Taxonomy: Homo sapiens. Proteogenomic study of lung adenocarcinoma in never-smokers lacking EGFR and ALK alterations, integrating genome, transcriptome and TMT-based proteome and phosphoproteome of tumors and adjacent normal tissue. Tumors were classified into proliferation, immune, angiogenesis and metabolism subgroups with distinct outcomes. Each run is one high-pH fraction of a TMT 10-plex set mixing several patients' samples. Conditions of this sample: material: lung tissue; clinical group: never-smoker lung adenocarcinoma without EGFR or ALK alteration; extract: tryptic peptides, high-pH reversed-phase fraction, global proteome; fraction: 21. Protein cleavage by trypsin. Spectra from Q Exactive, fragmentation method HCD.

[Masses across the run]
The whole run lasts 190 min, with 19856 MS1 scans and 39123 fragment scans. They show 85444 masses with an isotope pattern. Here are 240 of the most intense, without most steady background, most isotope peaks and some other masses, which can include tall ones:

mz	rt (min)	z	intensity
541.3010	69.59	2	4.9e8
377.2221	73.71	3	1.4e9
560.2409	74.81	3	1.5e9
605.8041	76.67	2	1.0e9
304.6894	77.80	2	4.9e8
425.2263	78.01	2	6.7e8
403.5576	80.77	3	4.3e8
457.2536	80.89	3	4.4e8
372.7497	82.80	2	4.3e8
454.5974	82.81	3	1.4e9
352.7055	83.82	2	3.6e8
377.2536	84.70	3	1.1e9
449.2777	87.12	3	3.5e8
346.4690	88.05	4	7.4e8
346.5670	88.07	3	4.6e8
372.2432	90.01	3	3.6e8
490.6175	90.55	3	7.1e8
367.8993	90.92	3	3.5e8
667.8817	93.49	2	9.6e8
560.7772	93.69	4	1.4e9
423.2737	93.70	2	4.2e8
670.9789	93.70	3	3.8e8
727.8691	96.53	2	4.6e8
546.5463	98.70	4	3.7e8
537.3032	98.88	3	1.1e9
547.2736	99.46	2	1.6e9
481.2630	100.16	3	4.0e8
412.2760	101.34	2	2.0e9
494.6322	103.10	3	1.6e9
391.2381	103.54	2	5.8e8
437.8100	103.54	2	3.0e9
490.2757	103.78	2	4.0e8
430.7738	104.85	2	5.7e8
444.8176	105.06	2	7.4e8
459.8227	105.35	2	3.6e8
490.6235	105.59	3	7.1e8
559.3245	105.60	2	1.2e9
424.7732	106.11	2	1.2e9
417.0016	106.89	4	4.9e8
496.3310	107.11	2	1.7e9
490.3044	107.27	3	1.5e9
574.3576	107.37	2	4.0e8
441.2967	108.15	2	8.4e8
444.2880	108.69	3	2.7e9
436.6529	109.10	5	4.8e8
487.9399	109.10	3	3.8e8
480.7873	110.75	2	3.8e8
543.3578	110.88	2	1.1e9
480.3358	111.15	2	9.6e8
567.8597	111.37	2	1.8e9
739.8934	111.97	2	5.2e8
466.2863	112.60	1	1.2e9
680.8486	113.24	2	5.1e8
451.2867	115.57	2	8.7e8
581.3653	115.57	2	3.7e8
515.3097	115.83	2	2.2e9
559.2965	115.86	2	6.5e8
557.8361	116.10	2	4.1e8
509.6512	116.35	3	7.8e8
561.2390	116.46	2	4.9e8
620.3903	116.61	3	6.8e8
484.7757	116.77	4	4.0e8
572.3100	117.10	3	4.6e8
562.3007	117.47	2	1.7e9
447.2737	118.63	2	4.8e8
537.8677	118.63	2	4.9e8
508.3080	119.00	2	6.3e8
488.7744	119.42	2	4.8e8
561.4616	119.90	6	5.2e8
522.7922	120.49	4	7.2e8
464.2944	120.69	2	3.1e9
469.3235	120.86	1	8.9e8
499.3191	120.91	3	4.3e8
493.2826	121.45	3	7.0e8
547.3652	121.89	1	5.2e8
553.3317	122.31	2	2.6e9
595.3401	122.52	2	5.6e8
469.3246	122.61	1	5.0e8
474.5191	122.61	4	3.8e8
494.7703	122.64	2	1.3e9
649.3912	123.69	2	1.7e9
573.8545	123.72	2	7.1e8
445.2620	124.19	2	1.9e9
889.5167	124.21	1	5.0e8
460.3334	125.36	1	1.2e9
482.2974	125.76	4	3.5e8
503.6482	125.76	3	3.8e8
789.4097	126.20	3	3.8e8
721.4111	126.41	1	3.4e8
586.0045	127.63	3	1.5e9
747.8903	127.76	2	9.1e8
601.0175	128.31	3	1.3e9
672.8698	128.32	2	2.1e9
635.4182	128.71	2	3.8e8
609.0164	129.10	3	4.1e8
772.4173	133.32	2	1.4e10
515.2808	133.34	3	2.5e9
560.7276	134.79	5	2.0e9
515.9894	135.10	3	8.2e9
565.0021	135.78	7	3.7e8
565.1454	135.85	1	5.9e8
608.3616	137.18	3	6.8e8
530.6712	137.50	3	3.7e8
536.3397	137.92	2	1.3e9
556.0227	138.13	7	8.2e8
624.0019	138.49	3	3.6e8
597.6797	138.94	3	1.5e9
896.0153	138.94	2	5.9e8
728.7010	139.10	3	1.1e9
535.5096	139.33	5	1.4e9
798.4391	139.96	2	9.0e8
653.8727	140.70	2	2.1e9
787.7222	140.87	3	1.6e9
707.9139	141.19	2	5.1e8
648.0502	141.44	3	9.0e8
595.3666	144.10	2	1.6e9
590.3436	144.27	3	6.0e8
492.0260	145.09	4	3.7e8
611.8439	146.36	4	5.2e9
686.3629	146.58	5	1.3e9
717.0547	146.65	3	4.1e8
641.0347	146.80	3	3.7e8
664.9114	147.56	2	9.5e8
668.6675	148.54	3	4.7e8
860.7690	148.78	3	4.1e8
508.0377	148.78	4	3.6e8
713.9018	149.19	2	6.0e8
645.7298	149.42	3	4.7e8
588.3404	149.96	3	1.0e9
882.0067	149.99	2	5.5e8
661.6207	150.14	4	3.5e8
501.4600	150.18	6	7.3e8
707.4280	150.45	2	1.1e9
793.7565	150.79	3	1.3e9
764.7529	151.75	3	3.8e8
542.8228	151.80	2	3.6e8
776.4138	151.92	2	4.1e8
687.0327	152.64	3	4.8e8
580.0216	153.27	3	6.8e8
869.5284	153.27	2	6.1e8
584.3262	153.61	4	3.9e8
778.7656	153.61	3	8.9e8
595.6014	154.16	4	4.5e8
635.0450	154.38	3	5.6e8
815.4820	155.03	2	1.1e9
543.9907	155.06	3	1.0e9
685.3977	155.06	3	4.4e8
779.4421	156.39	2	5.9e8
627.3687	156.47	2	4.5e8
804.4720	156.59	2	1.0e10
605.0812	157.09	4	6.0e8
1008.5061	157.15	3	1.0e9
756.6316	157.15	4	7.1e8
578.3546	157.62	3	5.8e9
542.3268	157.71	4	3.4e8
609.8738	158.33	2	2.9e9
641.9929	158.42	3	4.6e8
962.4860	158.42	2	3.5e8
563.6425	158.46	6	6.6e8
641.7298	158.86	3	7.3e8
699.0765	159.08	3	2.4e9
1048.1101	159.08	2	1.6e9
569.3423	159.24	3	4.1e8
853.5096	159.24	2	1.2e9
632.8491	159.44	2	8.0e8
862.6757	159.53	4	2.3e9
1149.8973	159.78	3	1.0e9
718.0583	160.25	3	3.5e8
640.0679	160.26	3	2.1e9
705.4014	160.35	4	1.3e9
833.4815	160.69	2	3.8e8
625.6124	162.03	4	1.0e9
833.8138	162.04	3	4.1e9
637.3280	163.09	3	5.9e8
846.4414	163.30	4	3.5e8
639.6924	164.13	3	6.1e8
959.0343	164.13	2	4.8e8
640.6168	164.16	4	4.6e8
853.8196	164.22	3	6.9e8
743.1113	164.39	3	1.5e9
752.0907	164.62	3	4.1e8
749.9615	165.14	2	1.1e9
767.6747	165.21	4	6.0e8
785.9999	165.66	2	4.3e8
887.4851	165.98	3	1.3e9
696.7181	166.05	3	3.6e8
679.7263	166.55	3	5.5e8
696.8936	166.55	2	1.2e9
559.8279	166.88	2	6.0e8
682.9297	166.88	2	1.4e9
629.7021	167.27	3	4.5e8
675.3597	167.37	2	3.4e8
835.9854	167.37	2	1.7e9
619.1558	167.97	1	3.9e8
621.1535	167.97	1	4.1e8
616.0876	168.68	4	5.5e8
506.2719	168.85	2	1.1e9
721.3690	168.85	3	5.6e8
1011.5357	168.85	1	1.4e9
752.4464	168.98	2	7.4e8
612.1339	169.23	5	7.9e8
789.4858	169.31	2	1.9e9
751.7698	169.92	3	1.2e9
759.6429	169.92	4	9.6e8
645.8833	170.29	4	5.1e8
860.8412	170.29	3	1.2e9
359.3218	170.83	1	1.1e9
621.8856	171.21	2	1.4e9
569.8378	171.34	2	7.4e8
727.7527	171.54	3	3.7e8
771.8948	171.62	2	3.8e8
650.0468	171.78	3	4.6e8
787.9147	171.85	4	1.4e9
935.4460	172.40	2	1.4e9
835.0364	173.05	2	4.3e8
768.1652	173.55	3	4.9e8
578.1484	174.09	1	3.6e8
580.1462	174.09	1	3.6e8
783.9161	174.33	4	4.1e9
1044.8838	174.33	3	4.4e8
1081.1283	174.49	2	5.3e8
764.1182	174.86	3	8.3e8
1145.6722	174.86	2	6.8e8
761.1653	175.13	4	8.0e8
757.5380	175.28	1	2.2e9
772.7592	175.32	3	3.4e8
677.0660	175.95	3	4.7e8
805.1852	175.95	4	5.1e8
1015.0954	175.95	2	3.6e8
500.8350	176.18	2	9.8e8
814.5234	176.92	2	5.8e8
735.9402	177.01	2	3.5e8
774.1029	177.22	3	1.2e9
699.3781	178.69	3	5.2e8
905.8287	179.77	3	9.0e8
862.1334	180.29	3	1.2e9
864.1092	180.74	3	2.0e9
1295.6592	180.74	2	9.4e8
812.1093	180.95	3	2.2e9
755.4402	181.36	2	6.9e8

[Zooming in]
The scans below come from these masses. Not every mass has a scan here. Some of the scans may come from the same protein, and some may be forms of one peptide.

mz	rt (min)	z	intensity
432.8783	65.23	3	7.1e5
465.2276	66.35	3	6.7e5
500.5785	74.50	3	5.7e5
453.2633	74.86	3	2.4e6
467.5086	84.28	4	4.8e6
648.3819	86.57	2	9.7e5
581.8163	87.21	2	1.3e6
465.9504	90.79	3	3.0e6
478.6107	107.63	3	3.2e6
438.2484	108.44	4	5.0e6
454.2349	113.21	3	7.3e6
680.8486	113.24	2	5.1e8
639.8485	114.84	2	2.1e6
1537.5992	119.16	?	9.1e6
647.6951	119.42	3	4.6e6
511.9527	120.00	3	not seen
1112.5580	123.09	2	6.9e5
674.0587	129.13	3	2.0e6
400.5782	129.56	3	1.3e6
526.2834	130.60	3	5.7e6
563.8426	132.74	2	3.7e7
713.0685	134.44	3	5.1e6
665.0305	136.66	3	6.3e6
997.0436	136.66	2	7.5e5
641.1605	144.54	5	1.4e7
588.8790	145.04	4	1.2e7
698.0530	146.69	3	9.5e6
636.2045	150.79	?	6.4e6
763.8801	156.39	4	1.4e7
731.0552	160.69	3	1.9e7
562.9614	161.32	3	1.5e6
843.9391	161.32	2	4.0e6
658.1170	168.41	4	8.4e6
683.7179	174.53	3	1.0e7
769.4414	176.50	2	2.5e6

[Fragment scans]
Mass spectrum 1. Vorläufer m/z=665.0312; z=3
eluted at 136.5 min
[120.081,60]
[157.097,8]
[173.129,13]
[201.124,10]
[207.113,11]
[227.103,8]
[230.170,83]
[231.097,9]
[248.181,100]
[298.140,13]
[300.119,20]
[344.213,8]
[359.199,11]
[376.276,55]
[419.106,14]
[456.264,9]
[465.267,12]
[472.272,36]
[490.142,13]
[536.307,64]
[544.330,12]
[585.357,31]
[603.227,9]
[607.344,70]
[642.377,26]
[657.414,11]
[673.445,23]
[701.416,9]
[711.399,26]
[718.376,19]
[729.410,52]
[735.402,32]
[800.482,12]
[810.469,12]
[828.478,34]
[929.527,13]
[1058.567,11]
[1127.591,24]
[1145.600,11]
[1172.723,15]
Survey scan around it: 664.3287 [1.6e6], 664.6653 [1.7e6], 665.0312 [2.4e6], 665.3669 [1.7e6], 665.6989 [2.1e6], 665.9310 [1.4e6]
Candidate sequences:
* [TMT6plex]-NQIGSVTESLQAC[Carbamidomethyl]K[TMT6plex] (likely, 70%)
* [TMT6plex]-NQIGSVTESIQAC[Carbamidomethyl]K[TMT6plex] (long shot, 30%)
I/L variants: identical fragment masses.
What each peak is (best match):
- y1, 376.276
- y2, 536.307
- y3, 607.344
- y4, 735.402
- b1, 344.213
- b2, 472.272
- b3, 585.357
- b4, 642.377
- b5, 729.410
- b6, 828.478
- b7, 929.527
- b8, 1058.567
- b9, 1145.600
- y4-NH3, 718.376
- b5-H2O, 711.399
- b6-H2O, 810.469
- b9-H2O, 1127.591
- a5, 701.416
- a6, 800.482
- int(VT-CO), 173.129
- int(VT), 201.124
- int(TE), 231.097
- tag ion, 230.170

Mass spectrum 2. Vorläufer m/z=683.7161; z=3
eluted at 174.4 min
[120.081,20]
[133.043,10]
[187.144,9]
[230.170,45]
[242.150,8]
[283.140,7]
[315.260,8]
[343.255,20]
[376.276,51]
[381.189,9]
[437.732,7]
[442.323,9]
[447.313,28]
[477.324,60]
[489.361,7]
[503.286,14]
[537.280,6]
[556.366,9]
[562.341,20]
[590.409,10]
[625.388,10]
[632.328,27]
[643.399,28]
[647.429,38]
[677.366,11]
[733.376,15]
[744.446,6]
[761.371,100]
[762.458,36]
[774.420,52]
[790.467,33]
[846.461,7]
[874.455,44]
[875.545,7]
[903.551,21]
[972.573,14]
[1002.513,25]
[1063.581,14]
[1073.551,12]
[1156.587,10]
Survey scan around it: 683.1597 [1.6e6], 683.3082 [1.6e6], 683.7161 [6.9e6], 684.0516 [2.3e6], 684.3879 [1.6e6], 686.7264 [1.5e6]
Candidate sequences:
* [TMT6plex]-LC[Carbamidomethyl]EELQATLDGLTK[TMT6plex] (near certain, 99%)
What each peak is:
- y1, 376.276
- y2, 477.324
- y3, 590.409
- y4, 647.429
- y5, 762.458
- y6, 875.545
- b1, 343.255
- b2, 503.286
- b3, 632.328
- b4, 761.371
- b5, 874.455
- b6, 1002.513
- b7, 1073.551
- y5-H2O, 744.446
- b8-H2O, 1156.587
- a1, 315.260
- a4, 733.376
- a5, 846.461
- int(LQ), 242.150
- immonium C(cam), 133.043
- tag ion, 230.170

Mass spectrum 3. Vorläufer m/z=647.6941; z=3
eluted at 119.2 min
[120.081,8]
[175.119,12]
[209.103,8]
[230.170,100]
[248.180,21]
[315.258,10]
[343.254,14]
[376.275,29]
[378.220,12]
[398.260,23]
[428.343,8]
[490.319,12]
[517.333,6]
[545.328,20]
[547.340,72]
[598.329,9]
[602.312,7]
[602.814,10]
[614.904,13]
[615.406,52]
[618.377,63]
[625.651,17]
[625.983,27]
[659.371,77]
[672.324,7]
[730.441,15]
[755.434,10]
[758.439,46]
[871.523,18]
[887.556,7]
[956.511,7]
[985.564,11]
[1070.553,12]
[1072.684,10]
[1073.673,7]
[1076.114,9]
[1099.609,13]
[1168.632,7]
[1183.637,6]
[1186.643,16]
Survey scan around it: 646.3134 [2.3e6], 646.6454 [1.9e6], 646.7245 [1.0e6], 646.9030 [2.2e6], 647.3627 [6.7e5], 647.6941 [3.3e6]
Candidate sequences:
* [TMT6plex]-PAFNVINGGSHAGNK[TMT6plex] (near certain, 99%)
What each peak is:
- y1, 376.275
- y2, 490.319
- y3, 547.340
- y4, 618.377
- y5, 755.434
- y5 2+, 378.220
- y8, 956.511
- y9, 1070.553
- y10, 1183.637
- b2, 398.260
- b3, 545.328
- b4, 659.371
- b5, 758.439
- b6, 871.523
- b7, 985.564
- b9, 1099.609
- b10, 1186.643
- b10-H2O, 1168.632
- a3, 517.333
- a5, 730.441
- int(HA), 209.103
- immonium F, 120.081
- tag ion, 230.170

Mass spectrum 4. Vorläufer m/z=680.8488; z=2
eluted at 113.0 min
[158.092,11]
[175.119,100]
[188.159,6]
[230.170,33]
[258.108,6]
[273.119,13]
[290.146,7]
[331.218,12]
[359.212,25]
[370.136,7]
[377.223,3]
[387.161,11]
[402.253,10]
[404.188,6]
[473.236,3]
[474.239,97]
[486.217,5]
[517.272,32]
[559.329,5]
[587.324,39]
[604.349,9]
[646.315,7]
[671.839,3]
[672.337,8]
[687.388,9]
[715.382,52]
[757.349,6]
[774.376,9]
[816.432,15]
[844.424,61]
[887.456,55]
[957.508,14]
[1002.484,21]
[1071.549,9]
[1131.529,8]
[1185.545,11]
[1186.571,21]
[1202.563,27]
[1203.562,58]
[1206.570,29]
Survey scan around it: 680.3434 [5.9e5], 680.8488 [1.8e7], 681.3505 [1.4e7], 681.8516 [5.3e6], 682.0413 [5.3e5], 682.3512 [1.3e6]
Candidate sequences:
* [TMT6plex]-EDLQELNDR (near certain, 99%)
What each peak is:
- y1, 175.119
- y2, 290.146
- y3, 404.188
- y4, 517.272
- y5, 646.315
- y6, 774.376
- y7, 887.456
- y8, 1002.484
- b1, 359.212
- b2, 474.239
- b3, 587.324
- b4, 715.382
- b5, 844.424
- b6, 957.508
- b7, 1071.549
- b8, 1186.571
- y1-NH3, 158.092
- y2-NH3, 273.119
- y3-NH3, 387.161
- y6-NH3, 757.349
- a1, 331.218
- a3, 559.329
- a4, 687.388
- a5, 816.432
- precursor-H2O 2+, 671.839
- precursor-NH3 2+, 672.337
- int(QE), 258.108
- int(DLQE), 486.217
- tag ion, 230.170

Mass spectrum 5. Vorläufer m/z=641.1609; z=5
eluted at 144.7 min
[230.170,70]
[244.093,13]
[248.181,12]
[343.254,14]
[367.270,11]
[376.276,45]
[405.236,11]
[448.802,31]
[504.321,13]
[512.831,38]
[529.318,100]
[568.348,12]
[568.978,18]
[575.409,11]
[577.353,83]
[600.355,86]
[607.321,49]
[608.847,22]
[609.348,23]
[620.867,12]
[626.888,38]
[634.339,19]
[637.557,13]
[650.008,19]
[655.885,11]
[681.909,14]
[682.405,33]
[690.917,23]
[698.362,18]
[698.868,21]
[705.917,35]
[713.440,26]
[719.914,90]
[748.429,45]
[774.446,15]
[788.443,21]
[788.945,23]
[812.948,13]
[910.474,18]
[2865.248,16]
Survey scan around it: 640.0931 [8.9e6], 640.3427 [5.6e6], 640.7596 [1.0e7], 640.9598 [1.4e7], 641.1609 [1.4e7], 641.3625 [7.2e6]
Candidate sequences:
* [TMT6plex]-LADALQELRAQHEDQVEQYK[TMT6plex]K[TMT6plex] selected as M+2 (near certain, 99%)
What each peak is:
- y1, 376.276
- y2 2+, 367.270
- y3 2+, 448.802
- y4 2+, 512.831
- y5 2+, 577.353
- y6 2+, 626.888
- y7 2+, 690.917
- y8 2+, 748.429
- y9 2+, 812.948
- b1, 343.254
- b3, 529.318
- b4, 600.355
- b5, 713.440
- b10 2+, 655.885
- b11 2+, 719.914
- b12 2+, 788.443
- b13 3+, 568.978
- b14 2+, 910.474
- b14 3+, 607.321
- b15 3+, 650.008
- y4-NH3 2+, 504.321
- y5-H2O 2+, 568.348
- y7-H2O 2+, 681.909
- y7-NH3 2+, 682.405
- int(DQ), 244.093
- tag ion, 230.170
- b12 2+ isotope, 788.945

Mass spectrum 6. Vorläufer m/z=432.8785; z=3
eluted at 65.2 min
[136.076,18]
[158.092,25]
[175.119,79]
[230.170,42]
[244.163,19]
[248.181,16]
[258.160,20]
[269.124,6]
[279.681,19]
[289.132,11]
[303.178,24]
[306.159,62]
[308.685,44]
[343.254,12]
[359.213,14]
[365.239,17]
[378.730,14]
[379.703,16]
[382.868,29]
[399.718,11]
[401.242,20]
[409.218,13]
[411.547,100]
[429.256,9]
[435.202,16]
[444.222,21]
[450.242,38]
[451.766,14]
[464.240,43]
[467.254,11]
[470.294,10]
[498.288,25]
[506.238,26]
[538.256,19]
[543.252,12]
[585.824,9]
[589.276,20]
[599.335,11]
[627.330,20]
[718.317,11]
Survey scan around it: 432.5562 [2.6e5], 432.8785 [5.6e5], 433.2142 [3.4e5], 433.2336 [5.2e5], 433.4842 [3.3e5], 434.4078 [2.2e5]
Candidate sequences:
* [TMT6plex]-EREM[Oxidation]AEMR (near certain, 99%)
What each peak is:
- y1, 175.119
- y2, 306.159
- y3, 435.202
- y4, 506.238
- b1, 359.213
- b2 2+, 258.160
- y1-NH3, 158.092
- y2-NH3, 289.132
- y5-CH4SO, 589.276
- y6-CH4SO, 718.317
- b2-NH3, 498.288
- b3-NH3, 627.330
- precursor-CH4SO 3+, 411.547
- tag ion, 230.170

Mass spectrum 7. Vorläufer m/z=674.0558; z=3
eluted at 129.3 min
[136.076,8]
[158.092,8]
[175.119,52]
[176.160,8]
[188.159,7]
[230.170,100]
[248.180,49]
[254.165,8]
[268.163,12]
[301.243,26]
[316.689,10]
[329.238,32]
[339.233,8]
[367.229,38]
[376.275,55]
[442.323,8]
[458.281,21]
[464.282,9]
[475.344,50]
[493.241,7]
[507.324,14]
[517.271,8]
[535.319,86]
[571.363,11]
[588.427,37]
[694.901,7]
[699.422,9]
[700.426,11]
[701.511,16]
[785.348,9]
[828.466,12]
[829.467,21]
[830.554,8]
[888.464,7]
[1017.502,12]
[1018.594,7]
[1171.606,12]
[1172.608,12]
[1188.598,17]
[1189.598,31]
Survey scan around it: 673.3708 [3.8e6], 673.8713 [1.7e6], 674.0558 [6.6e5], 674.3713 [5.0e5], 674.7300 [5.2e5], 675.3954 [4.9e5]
Candidate sequences:
* [TMT6plex]-HPAPPPSNYEILVK[TMT6plex] (near certain, 99%)
What each peak is:
- y1, 376.275
- y2, 475.344
- y3, 588.427
- y4, 701.511
- y5, 830.554
- y10 2+, 694.901
- b1, 367.229
- b2, 464.282
- b3, 535.319
- b3 2+, 268.163
- b4 2+, 316.689
- b9-H2O, 1172.608
- a1, 339.233
- a3, 507.324
- int(PPPSN), 493.241
- immonium Y, 136.076
- tag ion, 230.170
Another precursor seems to contribute: [TMT6plex]-VELQELNDR, 2+, precursor 672.87. Ions: y1 175.119, b2 458.281, y4 517.271, b3 571.363, b4 699.422, b5 828.466

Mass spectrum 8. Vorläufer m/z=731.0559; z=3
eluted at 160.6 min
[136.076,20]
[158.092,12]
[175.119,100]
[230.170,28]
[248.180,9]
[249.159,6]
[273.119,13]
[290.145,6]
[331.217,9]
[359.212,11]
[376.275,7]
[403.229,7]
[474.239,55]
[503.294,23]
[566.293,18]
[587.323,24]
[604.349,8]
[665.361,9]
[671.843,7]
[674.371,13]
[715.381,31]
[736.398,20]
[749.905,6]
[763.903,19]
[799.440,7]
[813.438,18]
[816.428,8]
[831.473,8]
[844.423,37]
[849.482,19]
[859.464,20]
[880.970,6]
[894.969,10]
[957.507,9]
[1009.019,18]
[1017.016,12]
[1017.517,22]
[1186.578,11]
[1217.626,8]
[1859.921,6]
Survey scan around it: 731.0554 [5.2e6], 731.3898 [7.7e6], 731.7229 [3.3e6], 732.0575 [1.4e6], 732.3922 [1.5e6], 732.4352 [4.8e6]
Compared with scan 4, the neutral mass is about 830.46 Da heavier. Shared peaks include scan 4's b2, b3, b4, b5, b6, b8, y1 and y2.
Candidate sequences:
* [TMT6plex]-EDLQELNDRLAVYIDR (near certain, 99%)
What each peak is:
- y1, 175.119
- y2, 290.145
- y3, 403.229
- y4, 566.293
- y5, 665.361
- y6, 736.398
- y7, 849.482
- y8 2+, 503.294
- y11 2+, 674.371
- y14 2+, 859.464
- b1, 359.212
- b2, 474.239
- b3, 587.323
- b4, 715.381
- b5, 844.423
- b6, 957.507
- b8, 1186.578
- b9 2+, 671.843
- b11 2+, 763.903
- b12 2+, 813.438
- b13 2+, 894.969
- b15 2+, 1009.019
- y1-NH3, 158.092
- y2-NH3, 273.119
- y7-H2O, 831.473
- y10-NH3, 1217.626
- a1, 331.217
- a5, 816.428
- immonium Y, 136.076
- tag ion, 230.170

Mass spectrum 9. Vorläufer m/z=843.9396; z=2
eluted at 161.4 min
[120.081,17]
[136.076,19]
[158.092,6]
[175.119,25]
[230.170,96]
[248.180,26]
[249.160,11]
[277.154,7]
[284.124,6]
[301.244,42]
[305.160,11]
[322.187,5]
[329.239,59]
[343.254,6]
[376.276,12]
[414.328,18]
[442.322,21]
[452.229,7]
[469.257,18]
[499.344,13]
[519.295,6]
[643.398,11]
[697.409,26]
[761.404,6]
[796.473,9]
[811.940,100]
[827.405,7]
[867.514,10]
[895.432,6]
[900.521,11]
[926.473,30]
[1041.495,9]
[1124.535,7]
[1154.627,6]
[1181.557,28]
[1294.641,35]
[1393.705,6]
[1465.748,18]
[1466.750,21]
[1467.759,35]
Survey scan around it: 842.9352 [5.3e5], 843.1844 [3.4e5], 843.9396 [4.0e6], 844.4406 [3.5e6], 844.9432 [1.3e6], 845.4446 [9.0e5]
Candidate sequences:
* [TMT6plex]-VIGM[Oxidation]DVAASEFFR (near certain, 99%)
What each peak is:
- y1, 175.119
- y2, 322.187
- y3, 469.257
- y7, 827.405
- y8, 926.473
- y9, 1041.495
- b1, 329.239
- b2, 442.322
- b3, 499.344
- b5, 761.404
- y1-NH3, 158.092
- y2-NH3, 305.160
- y3-NH3, 452.229
- y10-CH4SO, 1124.535
- y11-CH4SO, 1181.557
- y12-CH4SO, 1294.641
- b5-CH4SO, 697.409
- b6-CH4SO, 796.473
- b7-CH4SO, 867.514
- b10-CH4SO, 1154.627
- a1, 301.244
- a2, 414.328
- precursor-CH4SO 2+, 811.940
- immonium F, 120.081
- tag ion, 230.170

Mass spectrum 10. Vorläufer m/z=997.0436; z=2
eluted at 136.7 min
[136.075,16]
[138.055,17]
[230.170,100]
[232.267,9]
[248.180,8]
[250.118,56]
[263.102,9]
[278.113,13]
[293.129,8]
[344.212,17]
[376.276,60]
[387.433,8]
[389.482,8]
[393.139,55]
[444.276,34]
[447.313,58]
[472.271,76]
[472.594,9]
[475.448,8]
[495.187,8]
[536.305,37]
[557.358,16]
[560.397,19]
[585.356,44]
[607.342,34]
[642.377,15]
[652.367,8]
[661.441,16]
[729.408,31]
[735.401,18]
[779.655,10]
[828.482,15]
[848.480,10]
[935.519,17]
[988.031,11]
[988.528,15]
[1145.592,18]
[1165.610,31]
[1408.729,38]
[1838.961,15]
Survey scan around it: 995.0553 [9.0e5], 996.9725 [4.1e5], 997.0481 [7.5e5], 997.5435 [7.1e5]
Candidate sequences:
* [TMT6plex]-NQIGSVTESLQAC[Carbamidomethyl]K[TMT6plex] (likely, 70%)
* [TMT6plex]-NQIGSVTESIQAC[Carbamidomethyl]K[TMT6plex] (long shot, 30%)
I/L variants: identical fragment masses.
What each peak is (best match):
- y1, 376.276
- y2, 536.305
- y3, 607.342
- y4, 735.401
- y5, 848.480
- y6, 935.519
- y8, 1165.610
- y11, 1408.729
- b1, 344.212
- b2, 472.271
- b3, 585.356
- b4, 642.377
- b5, 729.408
- b6, 828.482
- b9, 1145.592
- a2, 444.276
- a3, 557.358
- precursor-H2O 2+, 988.031
- precursor-NH3 2+, 988.528
- tag ion, 230.170

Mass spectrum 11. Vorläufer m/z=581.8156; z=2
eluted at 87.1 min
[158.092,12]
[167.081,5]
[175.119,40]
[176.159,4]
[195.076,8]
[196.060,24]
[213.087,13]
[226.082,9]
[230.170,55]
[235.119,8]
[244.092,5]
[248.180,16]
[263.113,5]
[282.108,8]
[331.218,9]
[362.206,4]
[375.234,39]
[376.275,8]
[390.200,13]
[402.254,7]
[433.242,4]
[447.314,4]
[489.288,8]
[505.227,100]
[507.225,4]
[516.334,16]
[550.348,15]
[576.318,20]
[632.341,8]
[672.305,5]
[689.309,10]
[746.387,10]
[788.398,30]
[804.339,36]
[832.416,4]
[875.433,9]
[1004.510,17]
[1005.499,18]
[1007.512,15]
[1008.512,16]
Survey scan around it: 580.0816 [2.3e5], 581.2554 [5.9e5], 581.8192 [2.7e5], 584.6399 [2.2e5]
Candidate sequences:
* [TMT6plex]-TASSPDSLR (near certain, 99%)
What each peak is:
- y1, 175.119
- y3, 375.234
- y8, 832.416
- b1, 331.218
- b2, 402.254
- b3, 489.288
- b4, 576.318
- b6, 788.398
- b7, 875.433
- y1-NH3, 158.092
- tag ion, 230.170

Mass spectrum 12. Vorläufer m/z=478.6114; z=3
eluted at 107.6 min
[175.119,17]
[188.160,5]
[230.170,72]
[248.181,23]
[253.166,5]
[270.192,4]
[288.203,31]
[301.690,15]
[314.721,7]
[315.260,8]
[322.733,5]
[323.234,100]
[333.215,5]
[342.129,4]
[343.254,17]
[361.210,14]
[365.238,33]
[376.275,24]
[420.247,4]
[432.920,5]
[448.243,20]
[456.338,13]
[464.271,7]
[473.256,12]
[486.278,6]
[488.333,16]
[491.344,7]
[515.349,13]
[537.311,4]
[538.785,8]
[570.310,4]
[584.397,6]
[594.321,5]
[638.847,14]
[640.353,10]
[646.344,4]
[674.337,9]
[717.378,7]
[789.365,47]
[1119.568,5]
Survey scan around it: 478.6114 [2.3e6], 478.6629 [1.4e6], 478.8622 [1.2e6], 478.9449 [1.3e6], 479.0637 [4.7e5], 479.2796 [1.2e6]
Candidate sequences:
* [TMT6plex]-MSPEDIRK[TMT6plex] (very likely, 95%)
What each peak is:
- y1, 376.275
- y3 2+, 323.234
- y7 2+, 537.311
- b1, 361.210
- b2, 448.243
- b4, 674.337
- b5, 789.365
- y2-NH3, 515.349
- y3-NH3 2+, 314.721
- a1, 333.215
- a2, 420.247
- a4, 646.344
- int(IR), 270.192
- int(PED), 342.129
- tag ion, 230.170

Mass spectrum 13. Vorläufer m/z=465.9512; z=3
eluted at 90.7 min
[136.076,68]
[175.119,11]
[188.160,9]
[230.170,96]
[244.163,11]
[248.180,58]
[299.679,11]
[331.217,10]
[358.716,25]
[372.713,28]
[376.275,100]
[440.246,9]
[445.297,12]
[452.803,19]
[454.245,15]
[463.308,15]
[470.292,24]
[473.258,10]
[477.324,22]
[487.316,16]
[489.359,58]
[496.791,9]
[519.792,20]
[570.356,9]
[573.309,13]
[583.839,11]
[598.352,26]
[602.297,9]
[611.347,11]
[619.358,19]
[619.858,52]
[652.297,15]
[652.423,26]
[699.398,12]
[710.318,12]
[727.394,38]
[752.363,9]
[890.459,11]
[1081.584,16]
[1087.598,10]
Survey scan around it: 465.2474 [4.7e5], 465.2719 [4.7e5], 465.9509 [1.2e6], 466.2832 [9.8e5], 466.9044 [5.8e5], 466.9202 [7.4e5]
Candidate sequences:
* [TMT6plex]-TRQEYLK[TMT6plex] (near certain, 99%)
What each peak is:
- y1, 376.275
- y2, 489.359
- y3, 652.423
- b1, 331.217
- b2, 487.316
- b2 2+, 244.163
- b4 2+, 372.713
- b5 2+, 454.245
- b2-NH3, 470.292
- b3-NH3, 598.352
- b3-NH3 2+, 299.679
- b4-NH3, 727.394
- b5-NH3, 890.459
- immonium Y, 136.076
- tag ion, 230.170

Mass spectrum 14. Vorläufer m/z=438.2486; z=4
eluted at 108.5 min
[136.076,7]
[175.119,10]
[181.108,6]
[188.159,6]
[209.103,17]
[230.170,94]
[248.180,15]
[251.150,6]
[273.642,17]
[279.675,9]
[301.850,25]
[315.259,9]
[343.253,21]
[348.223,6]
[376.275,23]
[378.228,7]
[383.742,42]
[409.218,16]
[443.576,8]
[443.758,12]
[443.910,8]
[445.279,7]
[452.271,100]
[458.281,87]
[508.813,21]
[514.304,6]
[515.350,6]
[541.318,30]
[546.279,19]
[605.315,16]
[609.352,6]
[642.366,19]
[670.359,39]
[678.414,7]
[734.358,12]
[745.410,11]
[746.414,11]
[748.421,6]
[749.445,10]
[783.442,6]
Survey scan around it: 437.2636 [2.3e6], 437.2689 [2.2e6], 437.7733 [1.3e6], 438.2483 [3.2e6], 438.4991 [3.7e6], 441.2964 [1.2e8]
Candidate sequences:
* [TMT6plex]-LDM[Oxidation]EIHAYRK[TMT6plex] (near certain, 99%)
What each peak is:
- y1, 376.275
- y3 2+, 348.223
- y4 2+, 383.742
- y5 2+, 452.271
- y5 3+, 301.850
- y6 2+, 508.813
- b1, 343.253
- b2, 458.281
- b3, 605.315
- b4, 734.358
- y2-NH3, 515.350
- y3-NH3, 678.414
- y4-NH3, 749.445
- y5-NH3 2+, 443.758
- b3-CH4SO, 541.318
- b4-CH4SO, 670.359
- b5-CH4SO, 783.442
- a1, 315.259
- int(HA-CO), 181.108
- int(HA), 209.103
- int(IH), 251.150
- immonium Y, 136.076
- tag ion, 230.170

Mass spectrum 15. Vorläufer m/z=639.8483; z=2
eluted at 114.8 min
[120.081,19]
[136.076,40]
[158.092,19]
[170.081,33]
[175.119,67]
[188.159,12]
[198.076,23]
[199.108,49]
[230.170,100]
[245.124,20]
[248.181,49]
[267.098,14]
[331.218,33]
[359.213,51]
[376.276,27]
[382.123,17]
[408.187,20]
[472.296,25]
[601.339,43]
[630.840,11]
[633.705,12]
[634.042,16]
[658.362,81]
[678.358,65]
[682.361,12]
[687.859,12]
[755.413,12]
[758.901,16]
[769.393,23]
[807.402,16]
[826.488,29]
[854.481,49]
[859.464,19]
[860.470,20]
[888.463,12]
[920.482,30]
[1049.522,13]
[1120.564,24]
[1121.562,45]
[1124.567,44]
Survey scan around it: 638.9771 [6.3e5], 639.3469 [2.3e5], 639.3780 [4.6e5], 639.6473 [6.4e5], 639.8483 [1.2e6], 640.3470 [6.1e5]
Candidate sequences:
* [TMT6plex]-ELEGPVYSR (near certain, 99%)
What each peak is:
- y1, 175.119
- y6, 678.358
- y7, 807.402
- y8, 920.482
- b1, 359.213
- b2, 472.296
- b3, 601.339
- b4, 658.362
- b5, 755.413
- b6, 854.481
- y1-NH3, 158.092
- y2-NH3, 245.124
- y3-NH3, 408.187
- a1, 331.218
- a6, 826.488
- precursor-H2O 2+, 630.840
- immonium Y, 136.076
- tag ion, 230.170

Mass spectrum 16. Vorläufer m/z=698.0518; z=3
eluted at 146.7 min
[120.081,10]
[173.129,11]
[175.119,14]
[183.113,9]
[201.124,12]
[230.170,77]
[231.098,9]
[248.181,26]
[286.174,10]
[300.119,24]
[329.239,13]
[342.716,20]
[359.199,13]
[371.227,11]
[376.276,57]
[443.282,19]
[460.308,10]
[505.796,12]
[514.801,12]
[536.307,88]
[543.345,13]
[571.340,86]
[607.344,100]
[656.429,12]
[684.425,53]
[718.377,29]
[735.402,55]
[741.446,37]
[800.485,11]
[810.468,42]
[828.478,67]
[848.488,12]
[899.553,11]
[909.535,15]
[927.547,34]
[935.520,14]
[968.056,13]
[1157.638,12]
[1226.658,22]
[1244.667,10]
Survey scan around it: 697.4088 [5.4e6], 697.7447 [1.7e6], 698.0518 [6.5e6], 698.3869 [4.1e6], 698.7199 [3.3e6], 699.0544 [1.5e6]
Candidate sequences:
* [TMT6plex]-VNQIGSVTESLQAC[Carbamidomethyl]K[TMT6plex] (likely, 80%)
* [TMT6plex]-VNQIGSVTESIQAC[Carbamidomethyl]K[TMT6plex] (long shot, 15%)
I/L variants: identical fragment masses.
What each peak is (best match):
- y1, 376.276
- y2, 536.307
- y3, 607.344
- y4, 735.402
- y5, 848.488
- y6, 935.520
- b1, 329.239
- b2, 443.282
- b3, 571.340
- b4, 684.425
- b5, 741.446
- b6, 828.478
- b7, 927.547
- b9, 1157.638
- b10, 1244.667
- y4-NH3, 718.377
- b6-H2O, 810.468
- b7-H2O, 909.535
- b10-H2O, 1226.658
- a3, 543.345
- a4, 656.429
- a6, 800.485
- a7, 899.553
- int(VT-CO), 173.129
- int(VT-H2O), 183.113
- int(VT), 201.124
- int(TE), 231.098
- tag ion, 230.170

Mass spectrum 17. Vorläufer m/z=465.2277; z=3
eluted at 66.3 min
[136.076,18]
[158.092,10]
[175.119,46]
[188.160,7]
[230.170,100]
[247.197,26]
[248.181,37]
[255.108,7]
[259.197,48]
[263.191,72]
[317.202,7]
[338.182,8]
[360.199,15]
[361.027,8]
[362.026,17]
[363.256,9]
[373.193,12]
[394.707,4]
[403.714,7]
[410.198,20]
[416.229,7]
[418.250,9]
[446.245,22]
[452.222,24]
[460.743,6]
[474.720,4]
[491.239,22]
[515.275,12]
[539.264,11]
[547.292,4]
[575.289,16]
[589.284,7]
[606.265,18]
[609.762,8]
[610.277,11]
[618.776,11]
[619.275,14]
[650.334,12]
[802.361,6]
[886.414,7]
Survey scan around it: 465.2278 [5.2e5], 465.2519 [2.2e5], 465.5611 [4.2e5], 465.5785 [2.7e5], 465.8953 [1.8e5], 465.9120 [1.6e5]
Candidate sequences:
* [TMT6plex]-SEEGRDMANR (near certain, 99%)
What each peak is:
- y1, 175.119
- y3, 360.199
- y4, 491.239
- y5, 606.265
- y7 2+, 410.198
- y8 2+, 474.720
- b1, 317.202
- b2, 446.245
- b3, 575.289
- b5 2+, 394.707
- b6 2+, 452.222
- b9 2+, 610.277
- y1-NH3, 158.092
- y7-NH3, 802.361
- b6-NH3, 886.414
- a2, 418.250
- a3, 547.292
- tag ion, 230.170

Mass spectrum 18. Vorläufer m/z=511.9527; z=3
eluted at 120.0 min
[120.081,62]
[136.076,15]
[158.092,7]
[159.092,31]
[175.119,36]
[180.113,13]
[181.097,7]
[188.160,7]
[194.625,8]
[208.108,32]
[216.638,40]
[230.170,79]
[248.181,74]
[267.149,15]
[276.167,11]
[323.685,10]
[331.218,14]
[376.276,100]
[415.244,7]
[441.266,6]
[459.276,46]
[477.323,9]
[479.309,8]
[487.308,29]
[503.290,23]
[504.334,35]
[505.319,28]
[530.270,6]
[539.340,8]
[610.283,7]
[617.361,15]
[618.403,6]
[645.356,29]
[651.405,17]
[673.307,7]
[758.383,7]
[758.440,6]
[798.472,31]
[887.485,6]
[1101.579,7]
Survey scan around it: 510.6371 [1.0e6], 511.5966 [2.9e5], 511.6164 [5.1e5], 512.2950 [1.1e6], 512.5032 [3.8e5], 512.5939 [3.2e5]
Candidate sequences:
* [TMT6plex]-TQWIEVDTRR selected as M+1 (near certain, 98%)
What each peak is:
- y1, 175.119
- y3 2+, 216.638
- y5 2+, 323.685
- b1, 331.218
- b2, 459.276
- b3, 645.356
- b4, 758.440
- b5, 887.485
- b7, 1101.579
- y1-NH3, 158.092
- y3-NH3, 415.244
- y4-NH3, 530.270
- y6-NH3, 758.383
- b2-H2O, 441.266
- a3, 617.361
- immonium W, 159.092
- tag ion, 230.170

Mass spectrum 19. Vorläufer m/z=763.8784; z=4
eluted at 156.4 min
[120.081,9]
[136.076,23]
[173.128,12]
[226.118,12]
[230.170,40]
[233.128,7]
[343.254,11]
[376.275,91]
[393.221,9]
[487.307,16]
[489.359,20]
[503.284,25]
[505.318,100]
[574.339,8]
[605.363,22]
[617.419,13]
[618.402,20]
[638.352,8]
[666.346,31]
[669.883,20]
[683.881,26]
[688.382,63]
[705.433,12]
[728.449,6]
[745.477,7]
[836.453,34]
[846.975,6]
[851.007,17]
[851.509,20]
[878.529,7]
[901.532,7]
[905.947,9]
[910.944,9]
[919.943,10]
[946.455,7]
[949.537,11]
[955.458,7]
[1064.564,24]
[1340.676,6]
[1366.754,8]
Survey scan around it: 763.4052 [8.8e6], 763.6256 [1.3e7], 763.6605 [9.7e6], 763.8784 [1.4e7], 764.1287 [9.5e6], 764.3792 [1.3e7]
Candidate sequences:
* [TMT6plex]-LC[Carbamidomethyl]YVALDFEQEM[Oxidation]ATVASSSSLEK[TMT6plex] (very likely, 90%)
What each peak is:
- y1, 376.275
- y2, 505.318
- y3, 618.402
- y4, 705.433
- b1, 343.254
- b2, 503.284
- b3, 666.346
- b5, 836.453
- b6, 949.537
- b7, 1064.564
- b9, 1340.676
- y2-H2O, 487.307
- a3, 638.352
- immonium F, 120.081
- immonium Y, 136.076
- tag ion, 230.170

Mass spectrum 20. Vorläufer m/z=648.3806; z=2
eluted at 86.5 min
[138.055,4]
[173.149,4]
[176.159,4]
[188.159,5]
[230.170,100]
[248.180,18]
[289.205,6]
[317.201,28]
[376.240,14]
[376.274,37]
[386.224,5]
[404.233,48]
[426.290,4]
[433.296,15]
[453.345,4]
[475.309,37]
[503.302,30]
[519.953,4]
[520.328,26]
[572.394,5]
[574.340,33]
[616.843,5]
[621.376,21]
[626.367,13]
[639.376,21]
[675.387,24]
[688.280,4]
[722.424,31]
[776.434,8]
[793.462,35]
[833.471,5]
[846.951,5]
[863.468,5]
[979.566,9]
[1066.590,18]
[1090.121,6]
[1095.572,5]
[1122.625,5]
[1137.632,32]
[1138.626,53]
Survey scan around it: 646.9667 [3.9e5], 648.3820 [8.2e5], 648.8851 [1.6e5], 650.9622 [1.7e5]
Candidate sequences:
* [TMT6plex]-SSVATTSGK[TMT6plex] (near certain, 99%)
What each peak is:
- y1, 376.274
- y2, 433.296
- y3, 520.328
- y4, 621.376
- y5, 722.424
- y6, 793.462
- y8, 979.566
- b1, 317.201
- b2, 404.233
- b3, 503.302
- b4, 574.340
- b5, 675.387
- b6, 776.434
- b7, 863.468
- b2-H2O, 386.224
- a1, 289.205
- a2, 376.240
- a3, 475.309
- precursor-H2O 2+, 639.376
- tag ion, 230.170

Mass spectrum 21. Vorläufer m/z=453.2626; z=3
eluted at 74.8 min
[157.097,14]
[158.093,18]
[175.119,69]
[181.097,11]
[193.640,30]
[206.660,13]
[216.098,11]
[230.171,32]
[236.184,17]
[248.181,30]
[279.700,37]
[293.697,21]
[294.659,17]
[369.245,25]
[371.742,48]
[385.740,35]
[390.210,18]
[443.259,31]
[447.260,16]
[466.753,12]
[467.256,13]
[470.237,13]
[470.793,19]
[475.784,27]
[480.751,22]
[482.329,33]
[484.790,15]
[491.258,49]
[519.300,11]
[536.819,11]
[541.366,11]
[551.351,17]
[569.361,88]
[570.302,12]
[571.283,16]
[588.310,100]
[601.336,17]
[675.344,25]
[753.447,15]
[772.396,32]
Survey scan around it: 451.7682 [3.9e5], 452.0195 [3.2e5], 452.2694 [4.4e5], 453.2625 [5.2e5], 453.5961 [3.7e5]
Candidate sequences:
* [TMT6plex]-RLSPSPTSQR (near certain, 99%)
What each peak is:
- y1, 175.119
- y3, 390.210
- y4, 491.258
- y5, 588.310
- y5 2+, 294.659
- y6, 675.344
- y7, 772.396
- b1 2+, 193.640
- b3 2+, 293.697
- b5 2+, 385.740
- b7 2+, 484.790
- y1-NH3, 158.093
- y5-H2O, 570.302
- y5-NH3, 571.283
- b2-NH3, 482.329
- b3-NH3, 569.361
- b5-NH3, 753.447
- b7-H2O 2+, 475.784
- b8-H2O 2+, 519.300
- precursor-H2O 3+, 447.260
- int(SQ), 216.098
- tag ion, 230.171

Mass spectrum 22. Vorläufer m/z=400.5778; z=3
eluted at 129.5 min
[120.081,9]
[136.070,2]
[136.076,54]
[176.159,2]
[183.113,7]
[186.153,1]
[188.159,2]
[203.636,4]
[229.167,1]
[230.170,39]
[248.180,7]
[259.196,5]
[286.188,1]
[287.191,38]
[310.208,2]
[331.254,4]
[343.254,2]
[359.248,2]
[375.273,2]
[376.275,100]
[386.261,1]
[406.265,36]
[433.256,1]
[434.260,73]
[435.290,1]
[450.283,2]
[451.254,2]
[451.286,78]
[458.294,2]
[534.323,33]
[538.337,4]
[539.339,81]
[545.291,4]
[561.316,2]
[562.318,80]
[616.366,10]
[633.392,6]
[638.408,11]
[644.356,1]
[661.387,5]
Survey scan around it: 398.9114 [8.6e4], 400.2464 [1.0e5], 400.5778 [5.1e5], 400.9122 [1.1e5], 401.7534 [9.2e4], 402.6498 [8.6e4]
Candidate sequences: unknown

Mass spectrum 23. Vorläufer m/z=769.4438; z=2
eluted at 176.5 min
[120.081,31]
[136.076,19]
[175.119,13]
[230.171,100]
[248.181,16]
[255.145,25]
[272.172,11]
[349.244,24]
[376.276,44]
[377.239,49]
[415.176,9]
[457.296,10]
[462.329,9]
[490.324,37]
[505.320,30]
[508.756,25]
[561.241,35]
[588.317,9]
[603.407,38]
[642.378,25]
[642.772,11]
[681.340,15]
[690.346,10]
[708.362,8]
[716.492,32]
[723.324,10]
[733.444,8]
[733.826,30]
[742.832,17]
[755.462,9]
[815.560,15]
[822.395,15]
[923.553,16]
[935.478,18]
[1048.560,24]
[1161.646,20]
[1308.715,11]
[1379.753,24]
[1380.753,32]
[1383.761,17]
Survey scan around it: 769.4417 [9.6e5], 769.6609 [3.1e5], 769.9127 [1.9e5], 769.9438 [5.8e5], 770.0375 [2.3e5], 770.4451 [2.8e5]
Candidate sequences:
* [TMT6plex]-FILLVSGFC[Carbamidomethyl]PR (near certain, 99%)
What each peak is:
- y1, 175.119
- y2, 272.172
- y6, 723.324
- y7, 822.395
- y8, 935.478
- y9, 1048.560
- y10, 1161.646
- b1, 377.239
- b2, 490.324
- b3, 603.407
- b4, 716.492
- b5, 815.560
- y2-NH3, 255.145
- y3-NH3, 415.176
- a1, 349.244
- a2, 462.329
- immonium F, 120.081
- tag ion, 230.171

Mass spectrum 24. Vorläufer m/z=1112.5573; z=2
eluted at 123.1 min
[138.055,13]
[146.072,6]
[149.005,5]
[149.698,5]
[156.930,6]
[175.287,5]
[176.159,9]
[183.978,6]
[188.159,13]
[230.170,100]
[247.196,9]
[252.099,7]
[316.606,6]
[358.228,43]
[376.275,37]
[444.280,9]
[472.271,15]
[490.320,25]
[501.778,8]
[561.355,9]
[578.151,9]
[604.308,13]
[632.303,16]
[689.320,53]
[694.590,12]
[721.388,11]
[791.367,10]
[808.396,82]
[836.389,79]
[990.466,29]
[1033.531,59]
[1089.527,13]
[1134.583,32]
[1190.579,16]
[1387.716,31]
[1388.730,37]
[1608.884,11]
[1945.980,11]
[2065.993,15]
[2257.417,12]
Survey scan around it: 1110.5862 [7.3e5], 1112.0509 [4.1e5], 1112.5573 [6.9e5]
Candidate sequences:
* [TMT6plex]-QNC[Carbamidomethyl]GFPGVTPSQC[Carbamidomethyl]ANK[TMT6plex] selected as M+1 (near certain, 99%)
What each peak is:
- y1, 376.275
- y2, 490.320
- y3, 561.355
- y4, 721.388
- y7, 1033.531
- y8, 1134.583
- y11, 1387.716
- b1, 358.228
- b2, 472.271
- b3, 632.303
- b4, 689.320
- b5, 836.389
- b7, 990.466
- b8, 1089.527
- b9, 1190.579
- a2, 444.280
- a3, 604.308
- a5, 808.396
- tag ion, 230.170
- y11 isotope, 1388.730

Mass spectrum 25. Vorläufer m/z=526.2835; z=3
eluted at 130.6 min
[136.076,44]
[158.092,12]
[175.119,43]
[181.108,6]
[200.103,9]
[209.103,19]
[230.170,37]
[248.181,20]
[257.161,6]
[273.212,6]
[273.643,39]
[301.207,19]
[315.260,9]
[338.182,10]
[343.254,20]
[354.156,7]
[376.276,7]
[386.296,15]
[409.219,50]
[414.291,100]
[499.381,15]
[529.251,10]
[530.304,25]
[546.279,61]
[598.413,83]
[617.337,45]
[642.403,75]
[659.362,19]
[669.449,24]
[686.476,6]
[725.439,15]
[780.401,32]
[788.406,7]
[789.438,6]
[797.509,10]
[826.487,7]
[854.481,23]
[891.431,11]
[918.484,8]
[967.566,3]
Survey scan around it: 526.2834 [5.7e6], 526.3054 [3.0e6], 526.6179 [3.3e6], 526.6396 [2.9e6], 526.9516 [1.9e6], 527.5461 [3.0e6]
Candidate sequences:
* [TMT6plex]-LALDM[Oxidation]EIHAYR (near certain, 99%)
What each peak is:
- y1, 175.119
- y2, 338.182
- y3, 409.219
- y4, 546.279
- y4 2+, 273.643
- y5, 659.362
- y6, 788.406
- b1, 343.254
- b2, 414.291
- b4, 642.403
- b5, 789.438
- b6, 918.484
- y1-NH3, 158.092
- y4-NH3, 529.251
- b5-CH4SO, 725.439
- b6-CH4SO, 854.481
- b7-CH4SO, 967.566
- a1, 315.260
- a2, 386.296
- a3, 499.381
- int(HA-CO), 181.108
- int(HA), 209.103
- immonium Y, 136.076
- tag ion, 230.170
Another precursor seems to contribute: [TMT6plex]-ALIAAQYSGAQVR, 3+, precursor 526.31. Ions: y5 530.304, b4 598.413, y6 617.337, b5 669.449, y7 780.401, b6 797.509

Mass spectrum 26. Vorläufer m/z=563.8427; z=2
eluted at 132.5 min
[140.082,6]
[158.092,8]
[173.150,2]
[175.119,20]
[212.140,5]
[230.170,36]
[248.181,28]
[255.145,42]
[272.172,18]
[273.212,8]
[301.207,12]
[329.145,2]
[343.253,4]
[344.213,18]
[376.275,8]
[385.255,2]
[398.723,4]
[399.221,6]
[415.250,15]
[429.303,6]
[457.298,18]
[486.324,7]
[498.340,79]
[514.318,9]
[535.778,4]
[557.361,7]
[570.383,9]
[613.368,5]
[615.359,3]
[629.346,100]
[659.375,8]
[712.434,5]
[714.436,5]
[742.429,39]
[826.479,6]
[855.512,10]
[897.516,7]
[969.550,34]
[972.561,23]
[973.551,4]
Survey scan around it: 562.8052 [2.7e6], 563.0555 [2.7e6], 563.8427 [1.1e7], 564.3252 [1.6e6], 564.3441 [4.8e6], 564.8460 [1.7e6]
Candidate sequences:
* [TMT6plex]-ANVDLLPR (near certain, 99%)
What each peak is:
- y1, 175.119
- y2, 272.172
- y3, 385.255
- y4, 498.340
- y5, 613.368
- y6, 712.434
- y7, 826.479
- b1, 301.207
- b2, 415.250
- b3, 514.318
- b4, 629.346
- b5, 742.429
- b6, 855.512
- y1-NH3, 158.092
- y2-NH3, 255.145
- a1, 273.212
- a3, 486.324
- a5, 714.436
- int(NVD), 329.145
- tag ion, 230.170

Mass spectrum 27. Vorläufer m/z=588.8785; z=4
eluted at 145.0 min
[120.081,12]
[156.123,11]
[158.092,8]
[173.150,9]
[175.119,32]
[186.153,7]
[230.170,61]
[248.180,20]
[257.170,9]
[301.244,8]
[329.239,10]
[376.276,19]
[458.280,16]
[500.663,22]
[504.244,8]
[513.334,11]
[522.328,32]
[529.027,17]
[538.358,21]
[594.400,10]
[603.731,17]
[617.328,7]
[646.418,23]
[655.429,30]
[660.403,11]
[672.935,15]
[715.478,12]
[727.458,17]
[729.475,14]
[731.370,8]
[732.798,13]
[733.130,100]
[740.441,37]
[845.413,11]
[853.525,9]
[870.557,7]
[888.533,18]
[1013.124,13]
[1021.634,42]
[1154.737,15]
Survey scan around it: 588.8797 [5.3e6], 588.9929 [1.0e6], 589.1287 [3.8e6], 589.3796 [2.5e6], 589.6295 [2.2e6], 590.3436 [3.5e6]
Candidate sequences:
* [TMT6plex]-VEIK[TMT6plex]DVK[TMT6plex]LPVQLQR (near certain, 99%)
What each peak is:
- y1, 175.119
- y6, 740.441
- y7, 853.525
- y9 2+, 655.429
- b1, 329.239
- b2, 458.280
- b5 2+, 522.328
- b7 3+, 500.663
- b8 3+, 538.358
- b10 3+, 603.731
- b11 3+, 646.418
- y1-NH3, 158.092
- a1, 301.244
- tag ion, 230.170

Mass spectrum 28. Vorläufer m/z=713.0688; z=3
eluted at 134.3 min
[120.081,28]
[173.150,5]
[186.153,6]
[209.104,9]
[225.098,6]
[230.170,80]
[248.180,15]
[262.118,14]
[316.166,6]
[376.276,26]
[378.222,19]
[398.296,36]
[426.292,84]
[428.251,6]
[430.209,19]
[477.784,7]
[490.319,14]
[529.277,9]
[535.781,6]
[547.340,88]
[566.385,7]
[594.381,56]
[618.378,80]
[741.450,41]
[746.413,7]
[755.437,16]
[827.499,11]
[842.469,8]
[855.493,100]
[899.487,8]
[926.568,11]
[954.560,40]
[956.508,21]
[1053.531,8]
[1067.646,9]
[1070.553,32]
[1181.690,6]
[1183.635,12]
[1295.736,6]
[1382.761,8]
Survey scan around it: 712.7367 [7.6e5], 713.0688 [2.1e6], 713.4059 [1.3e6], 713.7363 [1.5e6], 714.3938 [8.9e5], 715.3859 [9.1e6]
Against scan 3, the neutral mass is about 196.12 Da heavier. Shared peaks include that scan's y2, y3, y4, y5, y5 2+, y8, y9 and y10. Shifted by that mass: scan 3's b2 to 594.381 (b4 here), b3 to 741.450 (b5 here), b4 to 855.493 (b6 here), b5 to 954.560 (b7 here), b6 to 1067.646 (b8 here).
Candidate sequences:
* [TMT6plex]-PVPAFNVINGGSHAGNK[TMT6plex] (near certain, 99%)
What each peak is:
- y1, 376.276
- y2, 490.319
- y3, 547.340
- y4, 618.378
- y5, 755.437
- y5 2+, 378.222
- y6, 842.469
- y7, 899.487
- y8, 956.508
- y9, 1070.553
- y9 2+, 535.781
- y10, 1183.635
- b2, 426.292
- b4, 594.381
- b5, 741.450
- b6, 855.493
- b7, 954.560
- b8, 1067.646
- b9, 1181.690
- b11, 1295.736
- b12, 1382.761
- y9-NH3, 1053.531
- a2, 398.296
- a4, 566.385
- a6, 827.499
- a7, 926.568
- int(HA), 209.104
- int(SH), 225.098
- int(FN), 262.118
- int(PAF), 316.166
- int(PAFN), 430.209
- int(PAFNV), 529.277
- immonium F, 120.081
- tag ion, 230.170

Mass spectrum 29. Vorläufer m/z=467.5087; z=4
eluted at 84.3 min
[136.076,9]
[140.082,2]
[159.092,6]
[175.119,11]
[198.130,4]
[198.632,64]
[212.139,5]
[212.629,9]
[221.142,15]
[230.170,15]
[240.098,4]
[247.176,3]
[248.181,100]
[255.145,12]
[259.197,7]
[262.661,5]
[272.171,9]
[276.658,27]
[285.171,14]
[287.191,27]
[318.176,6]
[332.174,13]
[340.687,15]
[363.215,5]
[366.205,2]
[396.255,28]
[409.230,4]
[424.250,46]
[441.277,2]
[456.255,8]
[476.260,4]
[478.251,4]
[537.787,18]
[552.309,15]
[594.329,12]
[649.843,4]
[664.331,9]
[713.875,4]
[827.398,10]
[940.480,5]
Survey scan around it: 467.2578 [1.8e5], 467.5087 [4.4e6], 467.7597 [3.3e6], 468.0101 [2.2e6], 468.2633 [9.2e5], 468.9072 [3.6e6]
Candidate sequences:
* [TMT6plex]-HGQQC[Carbamidomethyl]LK[TMT6plex]MPGPR (very likely, 90%)
What each peak is:
- y1, 175.119
- y2, 272.171
- y8 2+, 594.329
- b2, 424.250
- b2 2+, 212.629
- b3, 552.309
- b3 2+, 276.658
- b4 2+, 340.687
- y2-NH3, 255.145
- y9-NH3 2+, 649.843
- y10-NH3 2+, 713.875
- b4-NH3 2+, 332.174
- a2, 396.255
- tag ion, 230.170

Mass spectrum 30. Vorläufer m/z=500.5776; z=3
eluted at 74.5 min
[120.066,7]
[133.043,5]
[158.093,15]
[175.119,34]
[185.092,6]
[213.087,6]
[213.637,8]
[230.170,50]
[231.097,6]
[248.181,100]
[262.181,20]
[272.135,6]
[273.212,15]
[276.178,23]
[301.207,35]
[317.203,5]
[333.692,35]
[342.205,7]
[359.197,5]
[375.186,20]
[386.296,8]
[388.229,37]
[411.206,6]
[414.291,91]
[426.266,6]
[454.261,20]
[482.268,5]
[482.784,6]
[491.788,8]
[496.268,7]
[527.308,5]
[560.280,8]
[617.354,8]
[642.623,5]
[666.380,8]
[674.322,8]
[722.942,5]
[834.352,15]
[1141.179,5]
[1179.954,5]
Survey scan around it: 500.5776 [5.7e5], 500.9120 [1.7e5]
Candidate sequences:
* [TMT6plex]-ALHDC[Carbamidomethyl]NGDVNR (near certain, 99%)
What each peak is:
- y1, 175.119
- y3, 388.229
- y5, 560.280
- y6, 674.322
- y7, 834.352
- b1, 301.207
- b2, 414.291
- b3 2+, 276.178
- b4, 666.380
- b4 2+, 333.692
- y1-NH3, 158.093
- y2-NH3, 272.135
- a1, 273.212
- a2, 386.296
- immonium C(cam), 133.043
- tag ion, 230.170

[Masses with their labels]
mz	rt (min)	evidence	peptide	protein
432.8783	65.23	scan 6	[TMT6plex]-EREM[Oxidation]AEMR	LMNA
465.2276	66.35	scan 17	[TMT6plex]-SEEGRDMANR	RHOC
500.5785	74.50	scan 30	[TMT6plex]-ALHDC[Carbamidomethyl]NGDVNR	UBAP2L
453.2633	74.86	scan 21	[TMT6plex]-RLSPSPTSQR	LMNA
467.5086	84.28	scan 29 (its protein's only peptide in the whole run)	[TMT6plex]-HGQQC[Carbamidomethyl]LK[TMT6plex]MPGPR	ANO2 (rests on one peptide)
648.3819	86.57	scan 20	[TMT6plex]-SSVATTSGK[TMT6plex]	UBAP2L
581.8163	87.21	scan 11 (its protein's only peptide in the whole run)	[TMT6plex]-TASSPDSLR	PLXNA1 (or a close relative) (rests on one peptide)
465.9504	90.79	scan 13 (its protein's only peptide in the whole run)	[TMT6plex]-TRQEYLK[TMT6plex]	SIPA1L1 (or a close relative) (rests on one peptide)
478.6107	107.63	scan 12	[TMT6plex]-MSPEDIRK[TMT6plex]	MSLN
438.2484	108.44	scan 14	[TMT6plex]-LDM[Oxidation]EIHAYRK[TMT6plex]	LMNA
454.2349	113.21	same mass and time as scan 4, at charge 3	[TMT6plex]-EDLQELNDR	LMNA
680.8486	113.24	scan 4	[TMT6plex]-EDLQELNDR	LMNA
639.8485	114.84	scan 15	[TMT6plex]-ELEGPVYSR	SRGAP2
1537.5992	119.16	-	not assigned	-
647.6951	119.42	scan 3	[TMT6plex]-PAFNVINGGSHAGNK[TMT6plex]	ENO1 (or a close relative)
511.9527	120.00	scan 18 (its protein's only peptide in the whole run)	[TMT6plex]-TQWIEVDTRR selected as M+1	AEBP1 (rests on one peptide)
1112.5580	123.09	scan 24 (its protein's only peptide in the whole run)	[TMT6plex]-QNC[Carbamidomethyl]GFPGVTPSQC[Carbamidomethyl]ANK[TMT6plex] selected as M+1	TFF1 (rests on one peptide)
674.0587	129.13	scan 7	[TMT6plex]-HPAPPPSNYEILVK[TMT6plex]	DIS3
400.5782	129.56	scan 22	not assigned	-
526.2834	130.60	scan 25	[TMT6plex]-LALDM[Oxidation]EIHAYR	LMNA
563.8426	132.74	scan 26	[TMT6plex]-ANVDLLPR	MSLN
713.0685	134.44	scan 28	[TMT6plex]-PVPAFNVINGGSHAGNK[TMT6plex]	ENO1 (or a close relative)
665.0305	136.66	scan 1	[TMT6plex]-NQIGSVTESLQAC[Carbamidomethyl]K[TMT6plex] (I or L uncertain)	ENO1 (or a close relative)
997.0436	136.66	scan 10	[TMT6plex]-NQIGSVTESLQAC[Carbamidomethyl]K[TMT6plex] (I or L uncertain)	ENO1 (or a close relative)
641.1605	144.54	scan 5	[TMT6plex]-LADALQELRAQHEDQVEQYK[TMT6plex]K[TMT6plex] selected as M+2	LMNA
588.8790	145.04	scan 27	[TMT6plex]-VEIK[TMT6plex]DVK[TMT6plex]LPVQLQR	STOM
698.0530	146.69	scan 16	[TMT6plex]-VNQIGSVTESLQAC[Carbamidomethyl]K[TMT6plex] (I or L uncertain)	ENO1 (or a close relative)
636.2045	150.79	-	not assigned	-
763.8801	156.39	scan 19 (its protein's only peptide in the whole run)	[TMT6plex]-LC[Carbamidomethyl]YVALDFEQEM[Oxidation]ATVASSSSLEK[TMT6plex]	POTEF (rests on one peptide)
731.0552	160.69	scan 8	[TMT6plex]-EDLQELNDRLAVYIDR	LMNA
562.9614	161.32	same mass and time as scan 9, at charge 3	[TMT6plex]-VIGM[Oxidation]DVAASEFFR	ENO1
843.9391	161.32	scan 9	[TMT6plex]-VIGM[Oxidation]DVAASEFFR	ENO1
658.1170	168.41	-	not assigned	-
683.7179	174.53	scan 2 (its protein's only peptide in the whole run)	[TMT6plex]-LC[Carbamidomethyl]EELQATLDGLTK[TMT6plex]	CINP (rests on one peptide)
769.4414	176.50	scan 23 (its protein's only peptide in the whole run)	[TMT6plex]-FILLVSGFC[Carbamidomethyl]PR	OVCA2 (rests on one peptide)

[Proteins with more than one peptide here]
- Scans 1, 3, 9, 10, 16 and 28: 5 peptides of Alpha-enolase (ENO1, P06733). These scans cover residues 146-162, 241-253 and 344-358 of its 434 residues. 4 of the peptides could also come from a close relative.
- Scans 4, 5, 6, 8, 14, 21 and 25: 7 peptides of Prelamin-A/C (LMNA, P02545). These scans cover residues 33-48, 241-261, 342-349, 367-378 and 388-397 of its 664 residues.
- Scans 12 and 26: 2 peptides of Mesothelin (MSLN, Q13421). These scans cover residues 147-154 and 379-386 of its 630 residues.
- Scans 20 and 30: 2 peptides of Ubiquitin-associated protein 2-like (UBAP2L, Q14157). These scans cover residues 71-81 and 778-786 of its 1087 residues.